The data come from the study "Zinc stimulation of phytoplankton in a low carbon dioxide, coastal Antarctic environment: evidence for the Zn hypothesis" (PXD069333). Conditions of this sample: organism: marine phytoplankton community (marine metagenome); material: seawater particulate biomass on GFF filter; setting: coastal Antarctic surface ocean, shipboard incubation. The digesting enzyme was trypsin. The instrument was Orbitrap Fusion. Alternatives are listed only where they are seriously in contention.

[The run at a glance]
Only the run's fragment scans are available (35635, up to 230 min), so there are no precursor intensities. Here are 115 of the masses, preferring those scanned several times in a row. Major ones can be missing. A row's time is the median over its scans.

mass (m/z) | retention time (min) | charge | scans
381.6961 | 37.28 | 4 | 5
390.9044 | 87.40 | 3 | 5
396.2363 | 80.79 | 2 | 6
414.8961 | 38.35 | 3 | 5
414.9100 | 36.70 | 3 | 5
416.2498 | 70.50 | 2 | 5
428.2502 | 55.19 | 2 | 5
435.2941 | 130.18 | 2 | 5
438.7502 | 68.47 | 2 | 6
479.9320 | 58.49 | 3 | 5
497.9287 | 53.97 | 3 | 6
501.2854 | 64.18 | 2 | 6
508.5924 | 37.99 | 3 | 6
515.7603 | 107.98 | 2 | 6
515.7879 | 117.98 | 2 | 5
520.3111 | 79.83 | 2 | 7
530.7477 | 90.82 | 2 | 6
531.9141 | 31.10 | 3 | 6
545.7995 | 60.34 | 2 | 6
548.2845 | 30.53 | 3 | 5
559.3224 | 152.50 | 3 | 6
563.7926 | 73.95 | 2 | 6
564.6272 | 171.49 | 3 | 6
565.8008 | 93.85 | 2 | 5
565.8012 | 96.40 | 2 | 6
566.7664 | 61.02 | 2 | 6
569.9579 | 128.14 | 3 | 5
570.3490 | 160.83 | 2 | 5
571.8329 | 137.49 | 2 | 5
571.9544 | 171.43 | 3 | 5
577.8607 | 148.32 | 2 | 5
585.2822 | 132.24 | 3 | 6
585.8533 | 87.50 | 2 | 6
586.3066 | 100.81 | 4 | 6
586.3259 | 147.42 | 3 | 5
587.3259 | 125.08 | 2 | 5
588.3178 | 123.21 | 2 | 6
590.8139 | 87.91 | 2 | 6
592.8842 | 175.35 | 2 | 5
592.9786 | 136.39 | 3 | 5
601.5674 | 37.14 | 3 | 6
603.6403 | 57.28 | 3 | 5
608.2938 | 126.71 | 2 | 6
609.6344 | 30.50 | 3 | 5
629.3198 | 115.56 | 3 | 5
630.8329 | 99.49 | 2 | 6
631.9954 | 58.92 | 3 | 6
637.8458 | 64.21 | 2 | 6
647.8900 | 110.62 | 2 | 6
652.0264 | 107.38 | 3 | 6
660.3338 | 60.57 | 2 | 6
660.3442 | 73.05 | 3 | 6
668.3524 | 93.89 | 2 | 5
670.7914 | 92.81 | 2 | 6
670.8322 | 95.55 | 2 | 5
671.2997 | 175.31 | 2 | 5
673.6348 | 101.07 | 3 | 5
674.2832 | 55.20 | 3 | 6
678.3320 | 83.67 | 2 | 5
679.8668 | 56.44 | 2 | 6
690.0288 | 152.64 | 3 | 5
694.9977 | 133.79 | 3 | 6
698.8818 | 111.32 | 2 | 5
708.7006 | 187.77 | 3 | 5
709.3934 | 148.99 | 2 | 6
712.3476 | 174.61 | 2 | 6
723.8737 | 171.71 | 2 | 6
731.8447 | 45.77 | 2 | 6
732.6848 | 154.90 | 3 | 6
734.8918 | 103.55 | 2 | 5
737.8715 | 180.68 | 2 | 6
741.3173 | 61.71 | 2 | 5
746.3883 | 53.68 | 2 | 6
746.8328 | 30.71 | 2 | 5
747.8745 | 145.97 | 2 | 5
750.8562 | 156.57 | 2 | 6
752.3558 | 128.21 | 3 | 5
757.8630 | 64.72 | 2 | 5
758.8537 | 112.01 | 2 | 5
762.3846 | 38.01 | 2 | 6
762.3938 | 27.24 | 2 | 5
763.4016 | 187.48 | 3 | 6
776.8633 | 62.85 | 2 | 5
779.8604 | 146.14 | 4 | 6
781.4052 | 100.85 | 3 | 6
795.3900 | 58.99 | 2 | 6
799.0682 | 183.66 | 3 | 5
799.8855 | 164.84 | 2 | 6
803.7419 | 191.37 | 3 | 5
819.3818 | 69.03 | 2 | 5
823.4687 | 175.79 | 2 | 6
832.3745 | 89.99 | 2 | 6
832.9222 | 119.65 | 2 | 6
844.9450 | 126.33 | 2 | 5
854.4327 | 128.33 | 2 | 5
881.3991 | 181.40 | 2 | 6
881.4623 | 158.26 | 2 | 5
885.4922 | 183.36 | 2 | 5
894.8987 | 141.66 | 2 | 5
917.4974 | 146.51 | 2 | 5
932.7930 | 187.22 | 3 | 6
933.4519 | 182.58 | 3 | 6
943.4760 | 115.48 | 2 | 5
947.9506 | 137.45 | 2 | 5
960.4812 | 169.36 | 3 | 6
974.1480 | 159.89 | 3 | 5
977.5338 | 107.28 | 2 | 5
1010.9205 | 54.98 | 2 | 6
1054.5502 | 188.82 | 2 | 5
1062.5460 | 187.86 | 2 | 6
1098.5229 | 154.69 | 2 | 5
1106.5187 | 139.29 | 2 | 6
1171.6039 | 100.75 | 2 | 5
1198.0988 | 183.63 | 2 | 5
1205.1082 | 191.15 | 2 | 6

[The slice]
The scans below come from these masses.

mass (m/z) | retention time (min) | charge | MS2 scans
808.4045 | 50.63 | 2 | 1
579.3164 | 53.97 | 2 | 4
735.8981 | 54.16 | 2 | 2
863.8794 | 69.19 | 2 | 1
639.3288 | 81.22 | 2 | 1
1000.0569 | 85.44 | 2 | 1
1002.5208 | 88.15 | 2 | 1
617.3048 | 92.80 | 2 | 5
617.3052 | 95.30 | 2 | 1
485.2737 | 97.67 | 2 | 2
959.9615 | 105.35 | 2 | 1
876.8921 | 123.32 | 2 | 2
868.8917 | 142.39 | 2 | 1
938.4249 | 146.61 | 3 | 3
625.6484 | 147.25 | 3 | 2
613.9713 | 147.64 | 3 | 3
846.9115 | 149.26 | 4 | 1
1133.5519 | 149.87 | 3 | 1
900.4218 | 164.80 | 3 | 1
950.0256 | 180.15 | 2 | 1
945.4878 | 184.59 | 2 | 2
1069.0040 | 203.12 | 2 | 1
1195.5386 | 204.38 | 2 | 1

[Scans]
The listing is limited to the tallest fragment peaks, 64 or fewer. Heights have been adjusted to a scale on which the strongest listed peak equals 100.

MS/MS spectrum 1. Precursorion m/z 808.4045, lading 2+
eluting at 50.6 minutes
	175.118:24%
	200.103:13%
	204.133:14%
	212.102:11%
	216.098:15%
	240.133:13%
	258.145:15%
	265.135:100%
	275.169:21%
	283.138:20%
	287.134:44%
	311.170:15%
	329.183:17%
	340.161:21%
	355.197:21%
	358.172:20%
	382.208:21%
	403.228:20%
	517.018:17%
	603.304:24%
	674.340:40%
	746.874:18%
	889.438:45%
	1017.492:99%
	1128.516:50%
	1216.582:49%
Peak labels: 204.133 -> y2 +GK, 275.169 -> y3 +A, 403.228 -> y4 +Q, 603.304 -> y6 +AE, 674.340 -> y7 +A, 889.438 -> y9 +SQ, 1017.492 -> y11 +GA, 1216.582 -> y13 +AQ, 258.145 -> b3 +LGS, 329.183 -> b4 +A, 1128.516 -> y12-NH3, 240.133 -> b3-H2O, 311.170 -> b4-H2O, 382.208 -> b5-H2O, 200.103 -> internal AQ, 216.098 -> internal SQ, 287.134 -> internal ASQ, 358.172 -> internal ASQA
Top hit: LGSAAAQGASQAAEQAGK
Probability correct: 0.99

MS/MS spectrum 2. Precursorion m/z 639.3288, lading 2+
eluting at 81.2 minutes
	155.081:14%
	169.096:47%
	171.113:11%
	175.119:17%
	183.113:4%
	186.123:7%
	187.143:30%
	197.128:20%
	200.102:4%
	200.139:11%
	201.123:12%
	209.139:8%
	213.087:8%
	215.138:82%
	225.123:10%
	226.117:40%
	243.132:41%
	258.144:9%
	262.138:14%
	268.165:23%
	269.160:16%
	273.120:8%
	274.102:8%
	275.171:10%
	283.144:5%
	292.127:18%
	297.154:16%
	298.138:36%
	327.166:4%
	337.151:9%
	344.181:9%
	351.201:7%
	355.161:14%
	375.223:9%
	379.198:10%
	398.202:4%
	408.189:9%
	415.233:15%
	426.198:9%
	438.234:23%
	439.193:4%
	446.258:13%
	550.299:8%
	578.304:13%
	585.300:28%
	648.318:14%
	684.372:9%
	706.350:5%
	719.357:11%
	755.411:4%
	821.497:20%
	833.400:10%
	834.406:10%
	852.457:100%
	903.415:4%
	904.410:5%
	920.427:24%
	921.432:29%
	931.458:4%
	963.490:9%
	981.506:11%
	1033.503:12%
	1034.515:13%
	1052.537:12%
Peak labels: 275.171 -> y2 +QK, 438.234 -> y3 +Y, 585.300 -> y4 +F, 684.372 -> y5 +V, 755.411 -> y6 +A, 852.457 -> y7 +P, 981.506 -> y8 +E, 1052.537 -> y9 +A, 226.117 -> b3 +AGP, 297.154 -> b4 +A, 426.198 -> b5 +E, 258.144 -> y2-NH3, 963.490 -> y8-H2O, 1034.515 -> y9-H2O, 408.189 -> b5-H2O, 269.160 -> a4, 398.202 -> a5, 268.165 -> internal PAV, 298.138 -> internal PAE, 355.161 -> internal GPAE, 415.233 -> internal PAVF, 706.350 -> internal PAVFYQ
Top hit: AGPAEPAVFYQK
Probability correct: 0.99

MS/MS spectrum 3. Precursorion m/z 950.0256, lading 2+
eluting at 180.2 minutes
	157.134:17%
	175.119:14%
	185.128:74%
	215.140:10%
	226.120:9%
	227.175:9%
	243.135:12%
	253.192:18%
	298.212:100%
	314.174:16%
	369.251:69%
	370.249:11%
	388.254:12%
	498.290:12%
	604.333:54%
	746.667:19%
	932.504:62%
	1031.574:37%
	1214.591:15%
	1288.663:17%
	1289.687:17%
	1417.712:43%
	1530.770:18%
Peak labels: 388.254 -> y3 +QIK, 604.333 -> y5 +SE, 932.504 -> y8 +NTL, 1031.574 -> y9 +V, 1288.663 -> y11 +EQ, 1417.712 -> y12 +E, 185.128 -> b2 +AL, 298.212 -> b3 +L, 369.251 -> b4 +A, 157.134 -> a2, 215.140 -> internal TL, 227.175 -> internal LL, 243.135 -> internal LE
Top hit: ALLALEEQVNTLSEQIK
Probability correct: 0.99

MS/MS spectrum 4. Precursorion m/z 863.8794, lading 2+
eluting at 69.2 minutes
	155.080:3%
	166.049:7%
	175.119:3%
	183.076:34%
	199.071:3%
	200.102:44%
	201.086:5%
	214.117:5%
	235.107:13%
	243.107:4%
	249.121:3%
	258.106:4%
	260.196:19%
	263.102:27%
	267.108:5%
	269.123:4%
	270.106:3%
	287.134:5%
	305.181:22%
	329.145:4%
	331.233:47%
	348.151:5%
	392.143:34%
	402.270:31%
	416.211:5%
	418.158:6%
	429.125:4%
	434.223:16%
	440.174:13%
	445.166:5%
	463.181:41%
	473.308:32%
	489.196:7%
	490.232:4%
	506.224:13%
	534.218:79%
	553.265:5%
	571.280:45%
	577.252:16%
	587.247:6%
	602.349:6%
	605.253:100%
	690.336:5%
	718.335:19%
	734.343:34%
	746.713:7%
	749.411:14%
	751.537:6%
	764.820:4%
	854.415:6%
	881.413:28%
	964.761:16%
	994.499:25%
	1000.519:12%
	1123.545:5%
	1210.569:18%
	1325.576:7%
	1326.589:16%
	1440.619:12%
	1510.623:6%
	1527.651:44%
Peak labels: 305.181 -> y3 +GTK, 434.223 -> y4 +E, 571.280 -> y5 +H, 734.343 -> y6 +Y, 881.413 -> y7 +F, 994.499 -> y8 +L, 1123.545 -> y9 +E, 1210.569 -> y10 +S, 1440.619 -> y12 +DD, 1527.651 -> y13 +S, 200.102 -> b2 +AQ, 287.134 -> b3 +S, 416.211 -> y4-H2O, 553.265 -> y5-H2O, 1510.623 -> y13-NH3, 183.076 -> b2-NH3, 269.123 -> b3-H2O, 270.106 -> b3-NH3
Top hit: AQSDDSELFYHEGTK
Probability correct: 0.99

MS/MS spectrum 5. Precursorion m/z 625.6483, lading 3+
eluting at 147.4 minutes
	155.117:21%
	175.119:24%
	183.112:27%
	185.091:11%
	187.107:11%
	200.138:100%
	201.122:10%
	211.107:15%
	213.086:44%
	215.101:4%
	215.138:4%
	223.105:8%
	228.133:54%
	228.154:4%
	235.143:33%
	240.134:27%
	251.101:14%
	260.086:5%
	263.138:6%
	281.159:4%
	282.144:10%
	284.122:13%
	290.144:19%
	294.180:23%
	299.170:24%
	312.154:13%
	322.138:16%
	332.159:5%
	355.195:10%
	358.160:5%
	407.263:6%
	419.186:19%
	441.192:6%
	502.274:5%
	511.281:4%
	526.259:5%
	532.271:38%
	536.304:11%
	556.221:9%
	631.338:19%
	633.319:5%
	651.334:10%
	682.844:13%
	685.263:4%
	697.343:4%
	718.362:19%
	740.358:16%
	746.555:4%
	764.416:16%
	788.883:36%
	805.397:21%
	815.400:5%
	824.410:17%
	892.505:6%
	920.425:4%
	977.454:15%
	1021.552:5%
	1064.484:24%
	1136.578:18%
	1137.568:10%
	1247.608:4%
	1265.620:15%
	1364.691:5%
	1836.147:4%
Peak labels: 294.180 -> y2 +FK, 407.263 -> y3 +L, 536.304 -> y4 +E, 651.334 -> y5 +D, 764.416 -> y6 +L, 892.505 -> y7 +K, 1021.552 -> y8 +E, 511.281 -> y8^2, 1136.578 -> y9 +D, 1265.620 -> y10 +E, 633.319 -> y10^2, 1364.691 -> y11 +V, 682.844 -> y11^2, 740.358 -> y12^2 +D, 788.883 -> y13^2 +P, 526.259 -> y13^3, 824.410 -> y14^2 +A, 228.133 -> b2 +NL, 299.170 -> b3 +A, 502.274 -> y8-H2O^2, 1247.608 -> y10-H2O, 815.400 -> y14-H2O^2, 211.107 -> b2-NH3, 281.159 -> b3-H2O, 282.144 -> b3-NH3, 200.138 -> a2, 185.091 -> internal PD-CO, 187.107 -> internal DV-CO, 213.086 -> internal PD, 215.101 -> internal DV, 284.122 -> internal APD, 312.154 -> internal PDV, 358.160 -> internal LDE, 441.192 -> internal PDVE, 556.221 -> internal PDVED, 685.263 -> internal PDVEDE
Top hit: NLAPDVEDEKLDELFK
Probability correct: 0.99

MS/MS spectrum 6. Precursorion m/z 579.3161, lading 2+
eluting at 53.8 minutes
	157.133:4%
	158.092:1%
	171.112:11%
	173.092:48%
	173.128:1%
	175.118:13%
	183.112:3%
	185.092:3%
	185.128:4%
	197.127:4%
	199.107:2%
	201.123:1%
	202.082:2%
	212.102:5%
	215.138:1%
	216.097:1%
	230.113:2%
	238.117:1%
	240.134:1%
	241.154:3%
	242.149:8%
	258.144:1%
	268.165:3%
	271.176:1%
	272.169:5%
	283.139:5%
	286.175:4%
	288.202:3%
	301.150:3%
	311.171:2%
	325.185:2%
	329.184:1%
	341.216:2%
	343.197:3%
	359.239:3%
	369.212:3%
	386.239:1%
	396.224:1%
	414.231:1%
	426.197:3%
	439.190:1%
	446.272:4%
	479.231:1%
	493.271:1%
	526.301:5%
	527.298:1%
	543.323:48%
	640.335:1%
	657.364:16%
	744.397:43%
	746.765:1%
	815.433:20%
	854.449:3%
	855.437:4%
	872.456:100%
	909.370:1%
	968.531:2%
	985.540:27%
Peak labels: 175.118 -> y1 +R, 288.202 -> y2 +L, 359.239 -> y3 +A, 446.272 -> y4 +S, 543.323 -> y5 +P, 657.364 -> y6 +N, 329.184 -> y6^2, 744.397 -> y7 +S, 815.433 -> y8 +A, 872.456 -> y9 +G, 985.540 -> y10 +L, 493.271 -> y10^2, 173.092 -> b2 +TA, 286.175 -> b3 +L, 343.197 -> b4 +G, 414.231 -> b5 +A, 158.092 -> y1-NH3, 271.176 -> y2-NH3, 526.301 -> y5-NH3, 640.335 -> y6-NH3, 854.449 -> y9-H2O, 855.437 -> y9-NH3, 268.165 -> b3-H2O, 325.185 -> b4-H2O, 396.224 -> b5-H2O, 386.239 -> a5, 157.133 -> internal AL-CO, 171.112 -> internal LG, 185.092 -> internal PS, 185.128 -> internal AL, 202.082 -> internal SN, 212.102 -> internal NP, 216.097 -> internal GAS, 242.149 -> internal ALG, 369.212 -> internal PSAL
Top hit: TALGASNPSALR
Probability correct: 0.99

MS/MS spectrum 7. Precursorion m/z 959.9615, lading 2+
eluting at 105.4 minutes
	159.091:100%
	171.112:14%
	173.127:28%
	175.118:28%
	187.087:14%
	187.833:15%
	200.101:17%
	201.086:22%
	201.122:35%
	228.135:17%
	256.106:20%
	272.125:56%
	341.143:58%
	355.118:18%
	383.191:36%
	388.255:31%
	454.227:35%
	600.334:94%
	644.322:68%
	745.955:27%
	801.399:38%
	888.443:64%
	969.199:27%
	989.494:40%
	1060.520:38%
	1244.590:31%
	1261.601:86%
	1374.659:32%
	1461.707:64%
Peak labels: 388.255 -> y3 +QIK, 600.334 -> y5 +PD, 801.399 -> y8 +GGS, 888.443 -> y9 +S, 989.494 -> y10 +T, 1060.520 -> y11 +A, 1261.601 -> y13 +SN, 1374.659 -> y14 +I, 1461.707 -> y15 +S, 201.086 -> b2 +EA, 272.125 -> b3 +A, 1244.590 -> y13-NH3, 173.127 -> internal SI-CO, 201.122 -> internal SI, 341.143 -> internal PDQ, 454.227 -> internal PDQI, 159.091 -> imm W
Top hit: EAAWSISNATSGGSPDQIK
Probability correct: 0.99

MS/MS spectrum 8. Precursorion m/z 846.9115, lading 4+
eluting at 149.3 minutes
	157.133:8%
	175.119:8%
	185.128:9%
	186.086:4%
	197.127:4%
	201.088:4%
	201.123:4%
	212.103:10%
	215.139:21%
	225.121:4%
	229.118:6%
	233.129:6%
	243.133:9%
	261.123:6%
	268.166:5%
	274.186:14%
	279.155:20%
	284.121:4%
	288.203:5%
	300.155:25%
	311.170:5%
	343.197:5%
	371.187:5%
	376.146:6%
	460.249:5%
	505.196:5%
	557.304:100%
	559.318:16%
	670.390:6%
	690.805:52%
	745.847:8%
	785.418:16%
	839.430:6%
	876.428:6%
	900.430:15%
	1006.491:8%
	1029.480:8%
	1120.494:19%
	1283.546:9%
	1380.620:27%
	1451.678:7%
Peak labels: 175.119 -> y1 +R, 274.186 -> y2 +V, 460.249 -> y4 +GE, 557.304 -> y5 +P, 279.155 -> y5^2, 670.390 -> y6 +I, 785.418 -> y7 +D, 900.430 -> y8 +D, 1029.480 -> y9 +E, 185.128 -> b2 +AL, 300.155 -> b3 +D, 371.187 -> b4 +A, 1006.491 -> b20-H2O^2, 157.133 -> a2, 343.197 -> a4, 201.088 -> internal EA, 201.123 -> internal LD-CO, 212.103 -> internal PN, 229.118 -> internal LD, 268.166 -> internal IPG, 311.170 -> internal PNV
Top hit: ALDAPNVGEEAVVLVHPTC[Carbamidomethyl]GPTQEDDIPGEVR
Probability correct: 0.90

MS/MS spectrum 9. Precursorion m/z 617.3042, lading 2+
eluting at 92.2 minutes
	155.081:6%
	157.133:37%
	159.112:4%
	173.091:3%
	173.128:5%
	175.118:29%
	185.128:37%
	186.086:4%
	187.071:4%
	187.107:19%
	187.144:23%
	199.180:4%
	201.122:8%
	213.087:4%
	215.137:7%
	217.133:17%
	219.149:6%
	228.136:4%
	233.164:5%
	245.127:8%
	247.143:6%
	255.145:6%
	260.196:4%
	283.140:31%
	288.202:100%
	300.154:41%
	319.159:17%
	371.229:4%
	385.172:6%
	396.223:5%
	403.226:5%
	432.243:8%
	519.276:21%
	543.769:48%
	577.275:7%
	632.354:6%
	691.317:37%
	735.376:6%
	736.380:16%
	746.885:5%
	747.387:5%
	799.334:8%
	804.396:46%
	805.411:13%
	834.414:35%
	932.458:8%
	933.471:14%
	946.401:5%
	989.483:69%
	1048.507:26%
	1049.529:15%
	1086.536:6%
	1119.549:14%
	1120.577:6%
Peak labels: 175.118 -> y1 +R, 288.202 -> y2 +L, 403.226 -> y3 +D, 577.275 -> y4 +C[Propionamide], 691.317 -> y5 +N, 804.396 -> y6 +L, 932.458 -> y7 +Q, 989.483 -> y8 +G, 1086.536 -> y9 +P, 543.769 -> y9^2, 245.127 -> b2 +FP, 946.401 -> b8, 217.133 -> a2, 155.081 -> internal PG, 186.086 -> internal GQ, 283.140 -> internal PGQ, 396.223 -> internal PGQL
Top hit: FPGQLNC[Propionamide]DLR
Probability correct: 0.90

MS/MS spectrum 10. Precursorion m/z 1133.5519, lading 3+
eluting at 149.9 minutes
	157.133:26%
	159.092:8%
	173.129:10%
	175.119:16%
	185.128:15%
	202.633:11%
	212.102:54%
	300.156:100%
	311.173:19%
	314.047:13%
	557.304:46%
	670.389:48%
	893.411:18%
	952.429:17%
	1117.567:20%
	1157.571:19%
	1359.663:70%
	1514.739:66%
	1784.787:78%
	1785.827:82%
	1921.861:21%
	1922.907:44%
Peak labels: 175.119 -> y1 +R, 557.304 -> y5, 670.389 -> y6 +I, 1921.861 -> y17, 1359.663 -> y25^2, 1514.739 -> y28^2 +PNV, 185.128 -> b2 +AL, 300.156 -> b3 +D, 952.429 -> y17-H2O^2, 1157.571 -> y21-H2O^2, 157.133 -> a2, 212.102 -> internal PN, 311.173 -> internal PNV
Top hit: ALDAPNVGEEAVVLVHPTC[Carbamidomethyl]GPTQED[Methyl]DIPGEVR
Probability correct: 0.15
Not ruled out: ALDAPNVGEEAVVLVHPTC[Carbamidomethyl]GPTQEDD[Methyl]IPGEVR [0.15]; ALDAPNVGEEAVVLVHPTC[Carbamidomethyl]GPTQE[Methyl]DDIPGEVR [0.10]
The site of the modification is ambiguous.

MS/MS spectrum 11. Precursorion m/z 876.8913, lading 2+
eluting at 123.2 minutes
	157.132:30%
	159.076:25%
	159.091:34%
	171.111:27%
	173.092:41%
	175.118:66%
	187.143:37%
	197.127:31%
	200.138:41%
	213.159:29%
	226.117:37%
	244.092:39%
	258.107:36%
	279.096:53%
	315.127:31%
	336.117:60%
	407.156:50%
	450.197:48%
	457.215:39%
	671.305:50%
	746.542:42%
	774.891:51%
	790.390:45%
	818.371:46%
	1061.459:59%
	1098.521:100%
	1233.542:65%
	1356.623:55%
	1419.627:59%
Peak labels: 457.215 -> y3 +M[Oxidation]YK, 671.305 -> y5 +VD, 818.371 -> y6 +F, 1061.459 -> y8 +NE, 1233.542 -> y10 +AT, 1419.627 -> y12 +DA, 171.111 -> b2 +IG, 258.107 -> internal DAA, 336.117 -> internal GYD, 407.156 -> internal GYDA
Top hit: IGYDAATNEFVDM[Oxidation]YK
Probability correct: 0.99

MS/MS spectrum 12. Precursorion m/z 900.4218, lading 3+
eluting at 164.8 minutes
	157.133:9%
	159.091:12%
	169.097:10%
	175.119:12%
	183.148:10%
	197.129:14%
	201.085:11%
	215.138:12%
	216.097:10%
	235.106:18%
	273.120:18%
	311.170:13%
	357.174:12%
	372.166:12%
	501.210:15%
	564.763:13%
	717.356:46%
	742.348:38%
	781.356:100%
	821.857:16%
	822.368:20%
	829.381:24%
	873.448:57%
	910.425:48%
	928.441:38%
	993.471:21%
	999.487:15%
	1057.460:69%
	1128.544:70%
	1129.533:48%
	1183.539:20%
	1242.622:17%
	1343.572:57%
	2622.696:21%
Peak labels: 235.106 -> b2 +AY, 372.166 -> b3 +H, 501.210 -> b4 +E, 742.348 -> b6 +QL, 829.381 -> b7 +S, 928.441 -> b8 +V, 999.487 -> b9 +A, 1128.544 -> b10 +E, 564.763 -> b10^2, 910.425 -> b8-H2O
Top hit: AYHEQLSVAEITNAVFEPASM[Oxidation]M[Oxidation]TK
Probability correct: 0.75

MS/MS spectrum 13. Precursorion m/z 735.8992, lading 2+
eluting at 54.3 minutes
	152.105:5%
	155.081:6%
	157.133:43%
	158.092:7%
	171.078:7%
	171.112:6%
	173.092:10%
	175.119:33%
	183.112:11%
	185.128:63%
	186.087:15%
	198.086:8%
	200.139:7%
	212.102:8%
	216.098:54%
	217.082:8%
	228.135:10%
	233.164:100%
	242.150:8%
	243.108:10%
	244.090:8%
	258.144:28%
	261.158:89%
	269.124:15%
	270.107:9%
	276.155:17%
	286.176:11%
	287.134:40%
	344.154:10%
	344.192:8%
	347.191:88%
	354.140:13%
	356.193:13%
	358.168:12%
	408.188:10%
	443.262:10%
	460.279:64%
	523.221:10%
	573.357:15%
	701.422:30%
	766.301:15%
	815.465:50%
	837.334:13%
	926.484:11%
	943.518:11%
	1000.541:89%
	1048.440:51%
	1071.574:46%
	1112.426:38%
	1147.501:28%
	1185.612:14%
Peak labels: 276.155 -> y2 +EK, 347.191 -> y3 +A, 460.279 -> y4 +I, 573.357 -> y5 +I, 701.422 -> y7 +GA, 815.465 -> y8 +N, 943.518 -> y9 +Q, 1000.541 -> y10 +G, 1071.574 -> y11 +A, 1185.612 -> y12 +N, 185.128 -> b2 +IA, 286.176 -> b3 +T, 258.144 -> y2-H2O, 926.484 -> y9-NH3, 157.133 -> a2, 155.081 -> internal AT-H2O, 158.092 -> internal NA-CO, 173.092 -> internal AT, 186.087 -> internal NA, 198.086 -> internal TN-H2O, 216.098 -> internal TN, 242.150 -> internal GAI, 243.108 -> internal QN, 269.124 -> internal ATN-H2O, 287.134 -> internal ATN, 344.154 -> internal TNAG, 356.193 -> internal NGAI
Top hit: IATNAGQNGAIIAEK
Probability correct: 0.99

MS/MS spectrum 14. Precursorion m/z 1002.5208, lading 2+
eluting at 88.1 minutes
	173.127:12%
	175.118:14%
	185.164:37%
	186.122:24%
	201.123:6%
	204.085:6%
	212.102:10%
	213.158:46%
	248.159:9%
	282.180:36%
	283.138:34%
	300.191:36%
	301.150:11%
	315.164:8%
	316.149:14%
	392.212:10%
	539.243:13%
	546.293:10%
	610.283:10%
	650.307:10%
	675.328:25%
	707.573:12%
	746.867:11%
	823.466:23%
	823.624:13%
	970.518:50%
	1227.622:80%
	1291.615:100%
Peak labels: 248.159 -> y2 +TK, 392.212 -> y4 +GS, 539.243 -> y5 +M[Oxidation], 610.283 -> y6 +A, 1291.615 -> y12, 213.158 -> b2 +LV, 300.191 -> b3 +S, 675.328 -> y7-CH4SO, 1227.622 -> y12-CH4SO, 282.180 -> b3-H2O, 185.164 -> a2, 970.518 -> p-CH4SO^2, 173.127 -> internal SI-CO, 186.122 -> internal GK, 201.123 -> internal SI, 212.102 -> internal PN, 301.150 -> internal DGK, 316.149 -> internal SID
Top hit: LVSIDGKPNIEVEAM[Oxidation]GSTK
Probability correct: 0.90

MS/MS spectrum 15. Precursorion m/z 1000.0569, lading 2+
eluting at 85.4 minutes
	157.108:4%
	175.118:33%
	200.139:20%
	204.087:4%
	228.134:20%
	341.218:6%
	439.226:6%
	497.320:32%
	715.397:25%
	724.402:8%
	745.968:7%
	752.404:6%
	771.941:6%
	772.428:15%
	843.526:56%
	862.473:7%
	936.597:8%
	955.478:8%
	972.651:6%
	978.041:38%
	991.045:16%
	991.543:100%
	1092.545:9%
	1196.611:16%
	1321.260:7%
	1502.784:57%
Peak labels: 175.118 -> y1 +R, 439.226 -> y3 +YT, 955.478 -> y8, 1092.545 -> y9 +H, 1502.784 -> y13, 228.134 -> b2 +NL, 341.218 -> b3 +I, 497.320 -> b4 +R, 724.402 -> b13^2, 862.473 -> b15^2 +IY, 157.108 -> y1-H2O, 715.397 -> b13-H2O^2, 771.941 -> b14-H2O^2, 772.428 -> b14-NH3^2, 200.139 -> a2, 991.045 -> p-H2O^2, 991.543 -> p-NH3^2
Top hit: NLIRPVLTHSSQTIYTR
Probability correct: 0.99

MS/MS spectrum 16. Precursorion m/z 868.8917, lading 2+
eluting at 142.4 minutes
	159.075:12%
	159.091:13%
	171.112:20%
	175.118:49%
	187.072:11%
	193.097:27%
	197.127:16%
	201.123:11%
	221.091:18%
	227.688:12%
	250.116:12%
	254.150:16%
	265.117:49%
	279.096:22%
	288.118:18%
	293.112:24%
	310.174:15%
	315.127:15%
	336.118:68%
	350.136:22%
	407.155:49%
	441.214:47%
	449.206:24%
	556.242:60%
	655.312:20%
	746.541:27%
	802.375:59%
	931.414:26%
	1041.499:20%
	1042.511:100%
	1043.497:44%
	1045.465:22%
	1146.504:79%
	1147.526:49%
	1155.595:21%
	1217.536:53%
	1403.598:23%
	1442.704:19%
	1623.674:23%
Relative to scan 11, the neutral mass is about 16.00 Da lighter. Recurring here: that scan's b2. Shifted by that mass: that scan's y3 to 441.214, y5 to 655.312, y6 to 802.375, y8 to 1045.465, y10 to 1217.536.
Peak labels: 310.174 -> y2 +YK, 441.214 -> y3 +M, 556.242 -> y4 +D, 655.312 -> y5 +V, 802.375 -> y6 +F, 931.414 -> y7 +E, 1045.465 -> y8 +N, 1146.504 -> y9 +T, 1217.536 -> y10 +A, 1403.598 -> y12 +DA, 1623.674 -> y14 +GY, 171.112 -> b2 +IG, 449.206 -> b4 +YD, 336.118 -> internal GYD, 407.155 -> internal GYDA
Top hit: IGYDAATNEFVDMYK
Probability correct: 0.99

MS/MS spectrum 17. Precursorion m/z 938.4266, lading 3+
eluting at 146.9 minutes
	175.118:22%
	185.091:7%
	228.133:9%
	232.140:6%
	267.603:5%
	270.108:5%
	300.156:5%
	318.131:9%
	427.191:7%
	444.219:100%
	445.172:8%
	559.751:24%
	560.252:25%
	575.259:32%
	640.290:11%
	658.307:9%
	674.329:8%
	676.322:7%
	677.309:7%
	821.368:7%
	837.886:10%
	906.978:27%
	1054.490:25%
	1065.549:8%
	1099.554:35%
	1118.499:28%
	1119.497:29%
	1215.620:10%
Peak labels: 175.118 -> y1 +R, 444.219 -> y4 +PGD, 674.329 -> y6 +VM, 821.368 -> y7 +M[Oxidation], 1118.499 -> y10 +PAE, 559.751 -> y10^2, 318.131 -> b3 +TTD, 575.259 -> b6 +VTG, 676.322 -> b7 +T, 427.191 -> y4-NH3, 185.091 -> b2-H2O, 658.307 -> b7-H2O, 228.133 -> internal VQ, 270.108 -> internal PGD, 445.172 -> internal PAEM[Oxidation], 560.252 -> y10^2 isotope, 1119.497 -> y10 isotope
Top hit: TTDVTGTIVQFTGDDGSPAEM[Oxidation]VMPGDR
Probability correct: 0.90

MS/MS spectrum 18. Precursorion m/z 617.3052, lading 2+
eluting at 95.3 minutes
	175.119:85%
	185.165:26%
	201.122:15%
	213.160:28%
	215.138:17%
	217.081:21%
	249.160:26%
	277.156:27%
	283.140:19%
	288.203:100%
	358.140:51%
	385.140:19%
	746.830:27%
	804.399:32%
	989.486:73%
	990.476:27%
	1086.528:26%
The same precursor as scan 9, but 3 min later. Recurring here: scan 9's y1, y2, y6, y8 and y9.
Peak labels: 175.119 -> y1 +R, 288.203 -> y2 +L, 804.399 -> y6, 989.486 -> y8 +GQ, 1086.528 -> y9 +P, 283.140 -> internal PGQ
Top hit: FPGQLNC[Propionamide]DLR
Probability correct: 0.70

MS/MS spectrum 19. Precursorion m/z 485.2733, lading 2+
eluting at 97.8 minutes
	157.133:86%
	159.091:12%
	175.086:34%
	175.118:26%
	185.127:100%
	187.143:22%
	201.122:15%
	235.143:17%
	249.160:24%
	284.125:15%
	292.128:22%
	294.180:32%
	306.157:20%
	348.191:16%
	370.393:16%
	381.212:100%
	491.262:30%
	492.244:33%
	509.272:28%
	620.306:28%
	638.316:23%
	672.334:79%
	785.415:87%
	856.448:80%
Peak labels: 294.180 -> y2 +FK, 381.212 -> y3 +S, 509.272 -> y4 +Q, 672.334 -> y5 +Y, 785.415 -> y6 +L, 856.448 -> y7 +A, 185.127 -> b2 +IA, 491.262 -> y4-H2O, 492.244 -> y4-NH3, 157.133 -> a2, 292.128 -> internal YQ, 348.191 -> internal ALY
Top hit: IALYQSFK
Probability correct: 0.99

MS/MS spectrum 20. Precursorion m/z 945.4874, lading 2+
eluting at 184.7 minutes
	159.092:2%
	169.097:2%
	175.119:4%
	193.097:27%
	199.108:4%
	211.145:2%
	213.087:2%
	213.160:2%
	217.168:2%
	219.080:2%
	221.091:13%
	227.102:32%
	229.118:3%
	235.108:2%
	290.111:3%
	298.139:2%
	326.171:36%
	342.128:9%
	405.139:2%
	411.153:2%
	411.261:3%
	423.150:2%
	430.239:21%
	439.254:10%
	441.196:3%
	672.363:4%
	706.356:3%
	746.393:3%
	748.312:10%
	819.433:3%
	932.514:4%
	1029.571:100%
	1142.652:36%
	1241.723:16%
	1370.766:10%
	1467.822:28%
Peak labels: 175.119 -> y1 +R, 430.239 -> y4 +GPT, 672.363 -> y6 +LE, 819.433 -> y7 +F, 932.514 -> y8 +L, 1029.571 -> y9 +P, 1142.652 -> y10 +L, 1241.723 -> y11 +V, 1370.766 -> y12 +E, 1467.822 -> y13 +P, 221.091 -> b2 +GY, 423.150 -> b4 +SD, 748.312 -> b7 +PEV, 290.111 -> b3-H2O, 405.139 -> b4-H2O, 193.097 -> a2, 199.108 -> internal PT, 211.145 -> internal LP, 213.087 -> internal DP, 213.160 -> internal VL, 227.102 -> internal PE, 229.118 -> internal EV, 326.171 -> internal PEV, 342.128 -> internal DPE, 439.254 -> internal PEVL, 441.196 -> internal DPEV
Top hit: GYSDPEVLPLFLEGPTR
Probability correct: 0.99

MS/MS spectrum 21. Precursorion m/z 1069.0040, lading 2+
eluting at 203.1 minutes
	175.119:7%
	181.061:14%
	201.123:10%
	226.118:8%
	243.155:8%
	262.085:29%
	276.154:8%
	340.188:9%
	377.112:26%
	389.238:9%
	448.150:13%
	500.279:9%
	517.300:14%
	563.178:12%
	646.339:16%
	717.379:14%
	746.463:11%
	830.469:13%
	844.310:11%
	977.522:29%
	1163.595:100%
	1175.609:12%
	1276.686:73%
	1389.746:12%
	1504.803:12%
Peak labels: 276.154 -> y2 +EK, 389.238 -> y3 +L, 517.300 -> y4 +Q, 646.339 -> y5 +E, 717.379 -> y6 +A, 830.469 -> y7 +I, 977.522 -> y8 +F, 1163.595 -> y10 +GE, 1276.686 -> y11 +I, 1389.746 -> y12 +L, 262.085 -> b2 +NM[Oxidation], 377.112 -> b3 +D, 448.150 -> b4 +A, 563.178 -> b5 +D, 500.279 -> y4-NH3, 844.310 -> b8-NH3
Top hit: NM[Oxidation]DADANLIGEFIAEQLEK
Probability correct: 0.99

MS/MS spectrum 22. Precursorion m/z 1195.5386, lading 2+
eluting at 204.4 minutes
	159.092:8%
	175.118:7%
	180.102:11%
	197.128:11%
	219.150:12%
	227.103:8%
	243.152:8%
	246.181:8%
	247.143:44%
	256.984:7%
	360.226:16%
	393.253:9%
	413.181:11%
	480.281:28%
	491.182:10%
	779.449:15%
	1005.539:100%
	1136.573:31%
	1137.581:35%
Peak labels: 246.181 -> y2 +VK, 393.253 -> y3 +F, 480.281 -> y4 +S, 779.449 -> y6 +WL, 1005.539 -> y8 +PE, 1136.573 -> y9 +M, 247.143 -> b2 +VF, 360.226 -> b3 +I, 219.150 -> a2, 227.103 -> internal PE, 413.181 -> internal PEW, 491.182 -> internal IM[Oxidation]DN[Deamidated], 159.092 -> imm W, 1137.581 -> y9 isotope
Top hit: VFIM[Oxidation]DN[Deamidated]C[Carbamidomethyl]EDLMPEWLSFVK
Probability correct: 0.85

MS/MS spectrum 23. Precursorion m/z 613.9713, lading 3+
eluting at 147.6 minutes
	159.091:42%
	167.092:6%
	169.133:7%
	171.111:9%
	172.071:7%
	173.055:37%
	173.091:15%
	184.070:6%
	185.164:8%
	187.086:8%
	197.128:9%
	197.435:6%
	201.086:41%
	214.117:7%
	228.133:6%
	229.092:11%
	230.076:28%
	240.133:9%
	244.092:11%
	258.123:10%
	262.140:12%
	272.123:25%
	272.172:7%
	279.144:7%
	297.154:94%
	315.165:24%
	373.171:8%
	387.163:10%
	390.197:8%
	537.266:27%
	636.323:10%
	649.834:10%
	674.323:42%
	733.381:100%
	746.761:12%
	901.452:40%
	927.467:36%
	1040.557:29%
Peak labels: 262.140 -> y2 +DK, 390.197 -> y3 +Q, 537.266 -> y4 +F, 636.323 -> y5 +V, 733.381 -> y6 +P, 927.467 -> y8 +GH, 1040.557 -> y9 +L, 173.055 -> b2 +GD, 230.076 -> b3 +G, 373.171 -> y3-NH3, 187.086 -> y3-NH3^2, 169.133 -> internal PV-CO, 171.111 -> internal GI, 173.091 -> internal AE-CO, 197.128 -> internal PV, 201.086 -> internal AE, 244.092 -> internal QD, 258.123 -> internal AW, 272.123 -> internal AEA, 387.163 -> internal EAW, 159.091 -> imm W
Top hit: GDGIAEAWLGHPVFQDK
Probability correct: 0.99

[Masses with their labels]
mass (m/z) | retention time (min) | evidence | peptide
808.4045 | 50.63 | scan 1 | LGSAAAQGASQAAEQAGK
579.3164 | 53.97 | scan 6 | TALGASNPSALR
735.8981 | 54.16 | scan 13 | IATNAGQNGAIIAEK
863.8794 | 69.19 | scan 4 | AQSDDSELFYHEGTK
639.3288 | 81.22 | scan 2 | AGPAEPAVFYQK
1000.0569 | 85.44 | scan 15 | NLIRPVLTHSSQTIYTR
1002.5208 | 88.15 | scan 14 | LVSIDGKPNIEVEAM[Oxidation]GSTK
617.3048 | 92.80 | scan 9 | FPGQLNC[Propionamide]DLR
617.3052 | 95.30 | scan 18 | FPGQLNC[Propionamide]DLR (uncertain)
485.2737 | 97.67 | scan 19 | IALYQSFK
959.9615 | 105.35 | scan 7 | EAAWSISNATSGGSPDQIK
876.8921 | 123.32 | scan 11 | IGYDAATNEFVDM[Oxidation]YK
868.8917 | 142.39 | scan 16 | IGYDAATNEFVDMYK
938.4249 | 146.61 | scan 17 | TTDVTGTIVQFTGDDGSPAEM[Oxidation]VMPGDR
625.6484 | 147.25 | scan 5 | NLAPDVEDEKLDELFK
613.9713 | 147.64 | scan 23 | GDGIAEAWLGHPVFQDK
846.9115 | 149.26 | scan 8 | ALDAPNVGEEAVVLVHPTC[Carbamidomethyl]GPTQEDDIPGEVR
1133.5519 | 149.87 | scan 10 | ALDAPNVGEEAVVLVHPTC[Carbamidomethyl]GPTQED[Methyl]DIPGEVR (only a guess)
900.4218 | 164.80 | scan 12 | AYHEQLSVAEITNAVFEPASM[Oxidation]M[Oxidation]TK (uncertain)
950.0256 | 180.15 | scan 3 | ALLALEEQVNTLSEQIK
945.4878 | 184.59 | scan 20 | GYSDPEVLPLFLEGPTR
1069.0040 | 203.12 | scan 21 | NM[Oxidation]DADANLIGEFIAEQLEK
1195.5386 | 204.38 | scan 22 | VFIM[Oxidation]DN[Deamidated]C[Carbamidomethyl]EDLMPEWLSFVK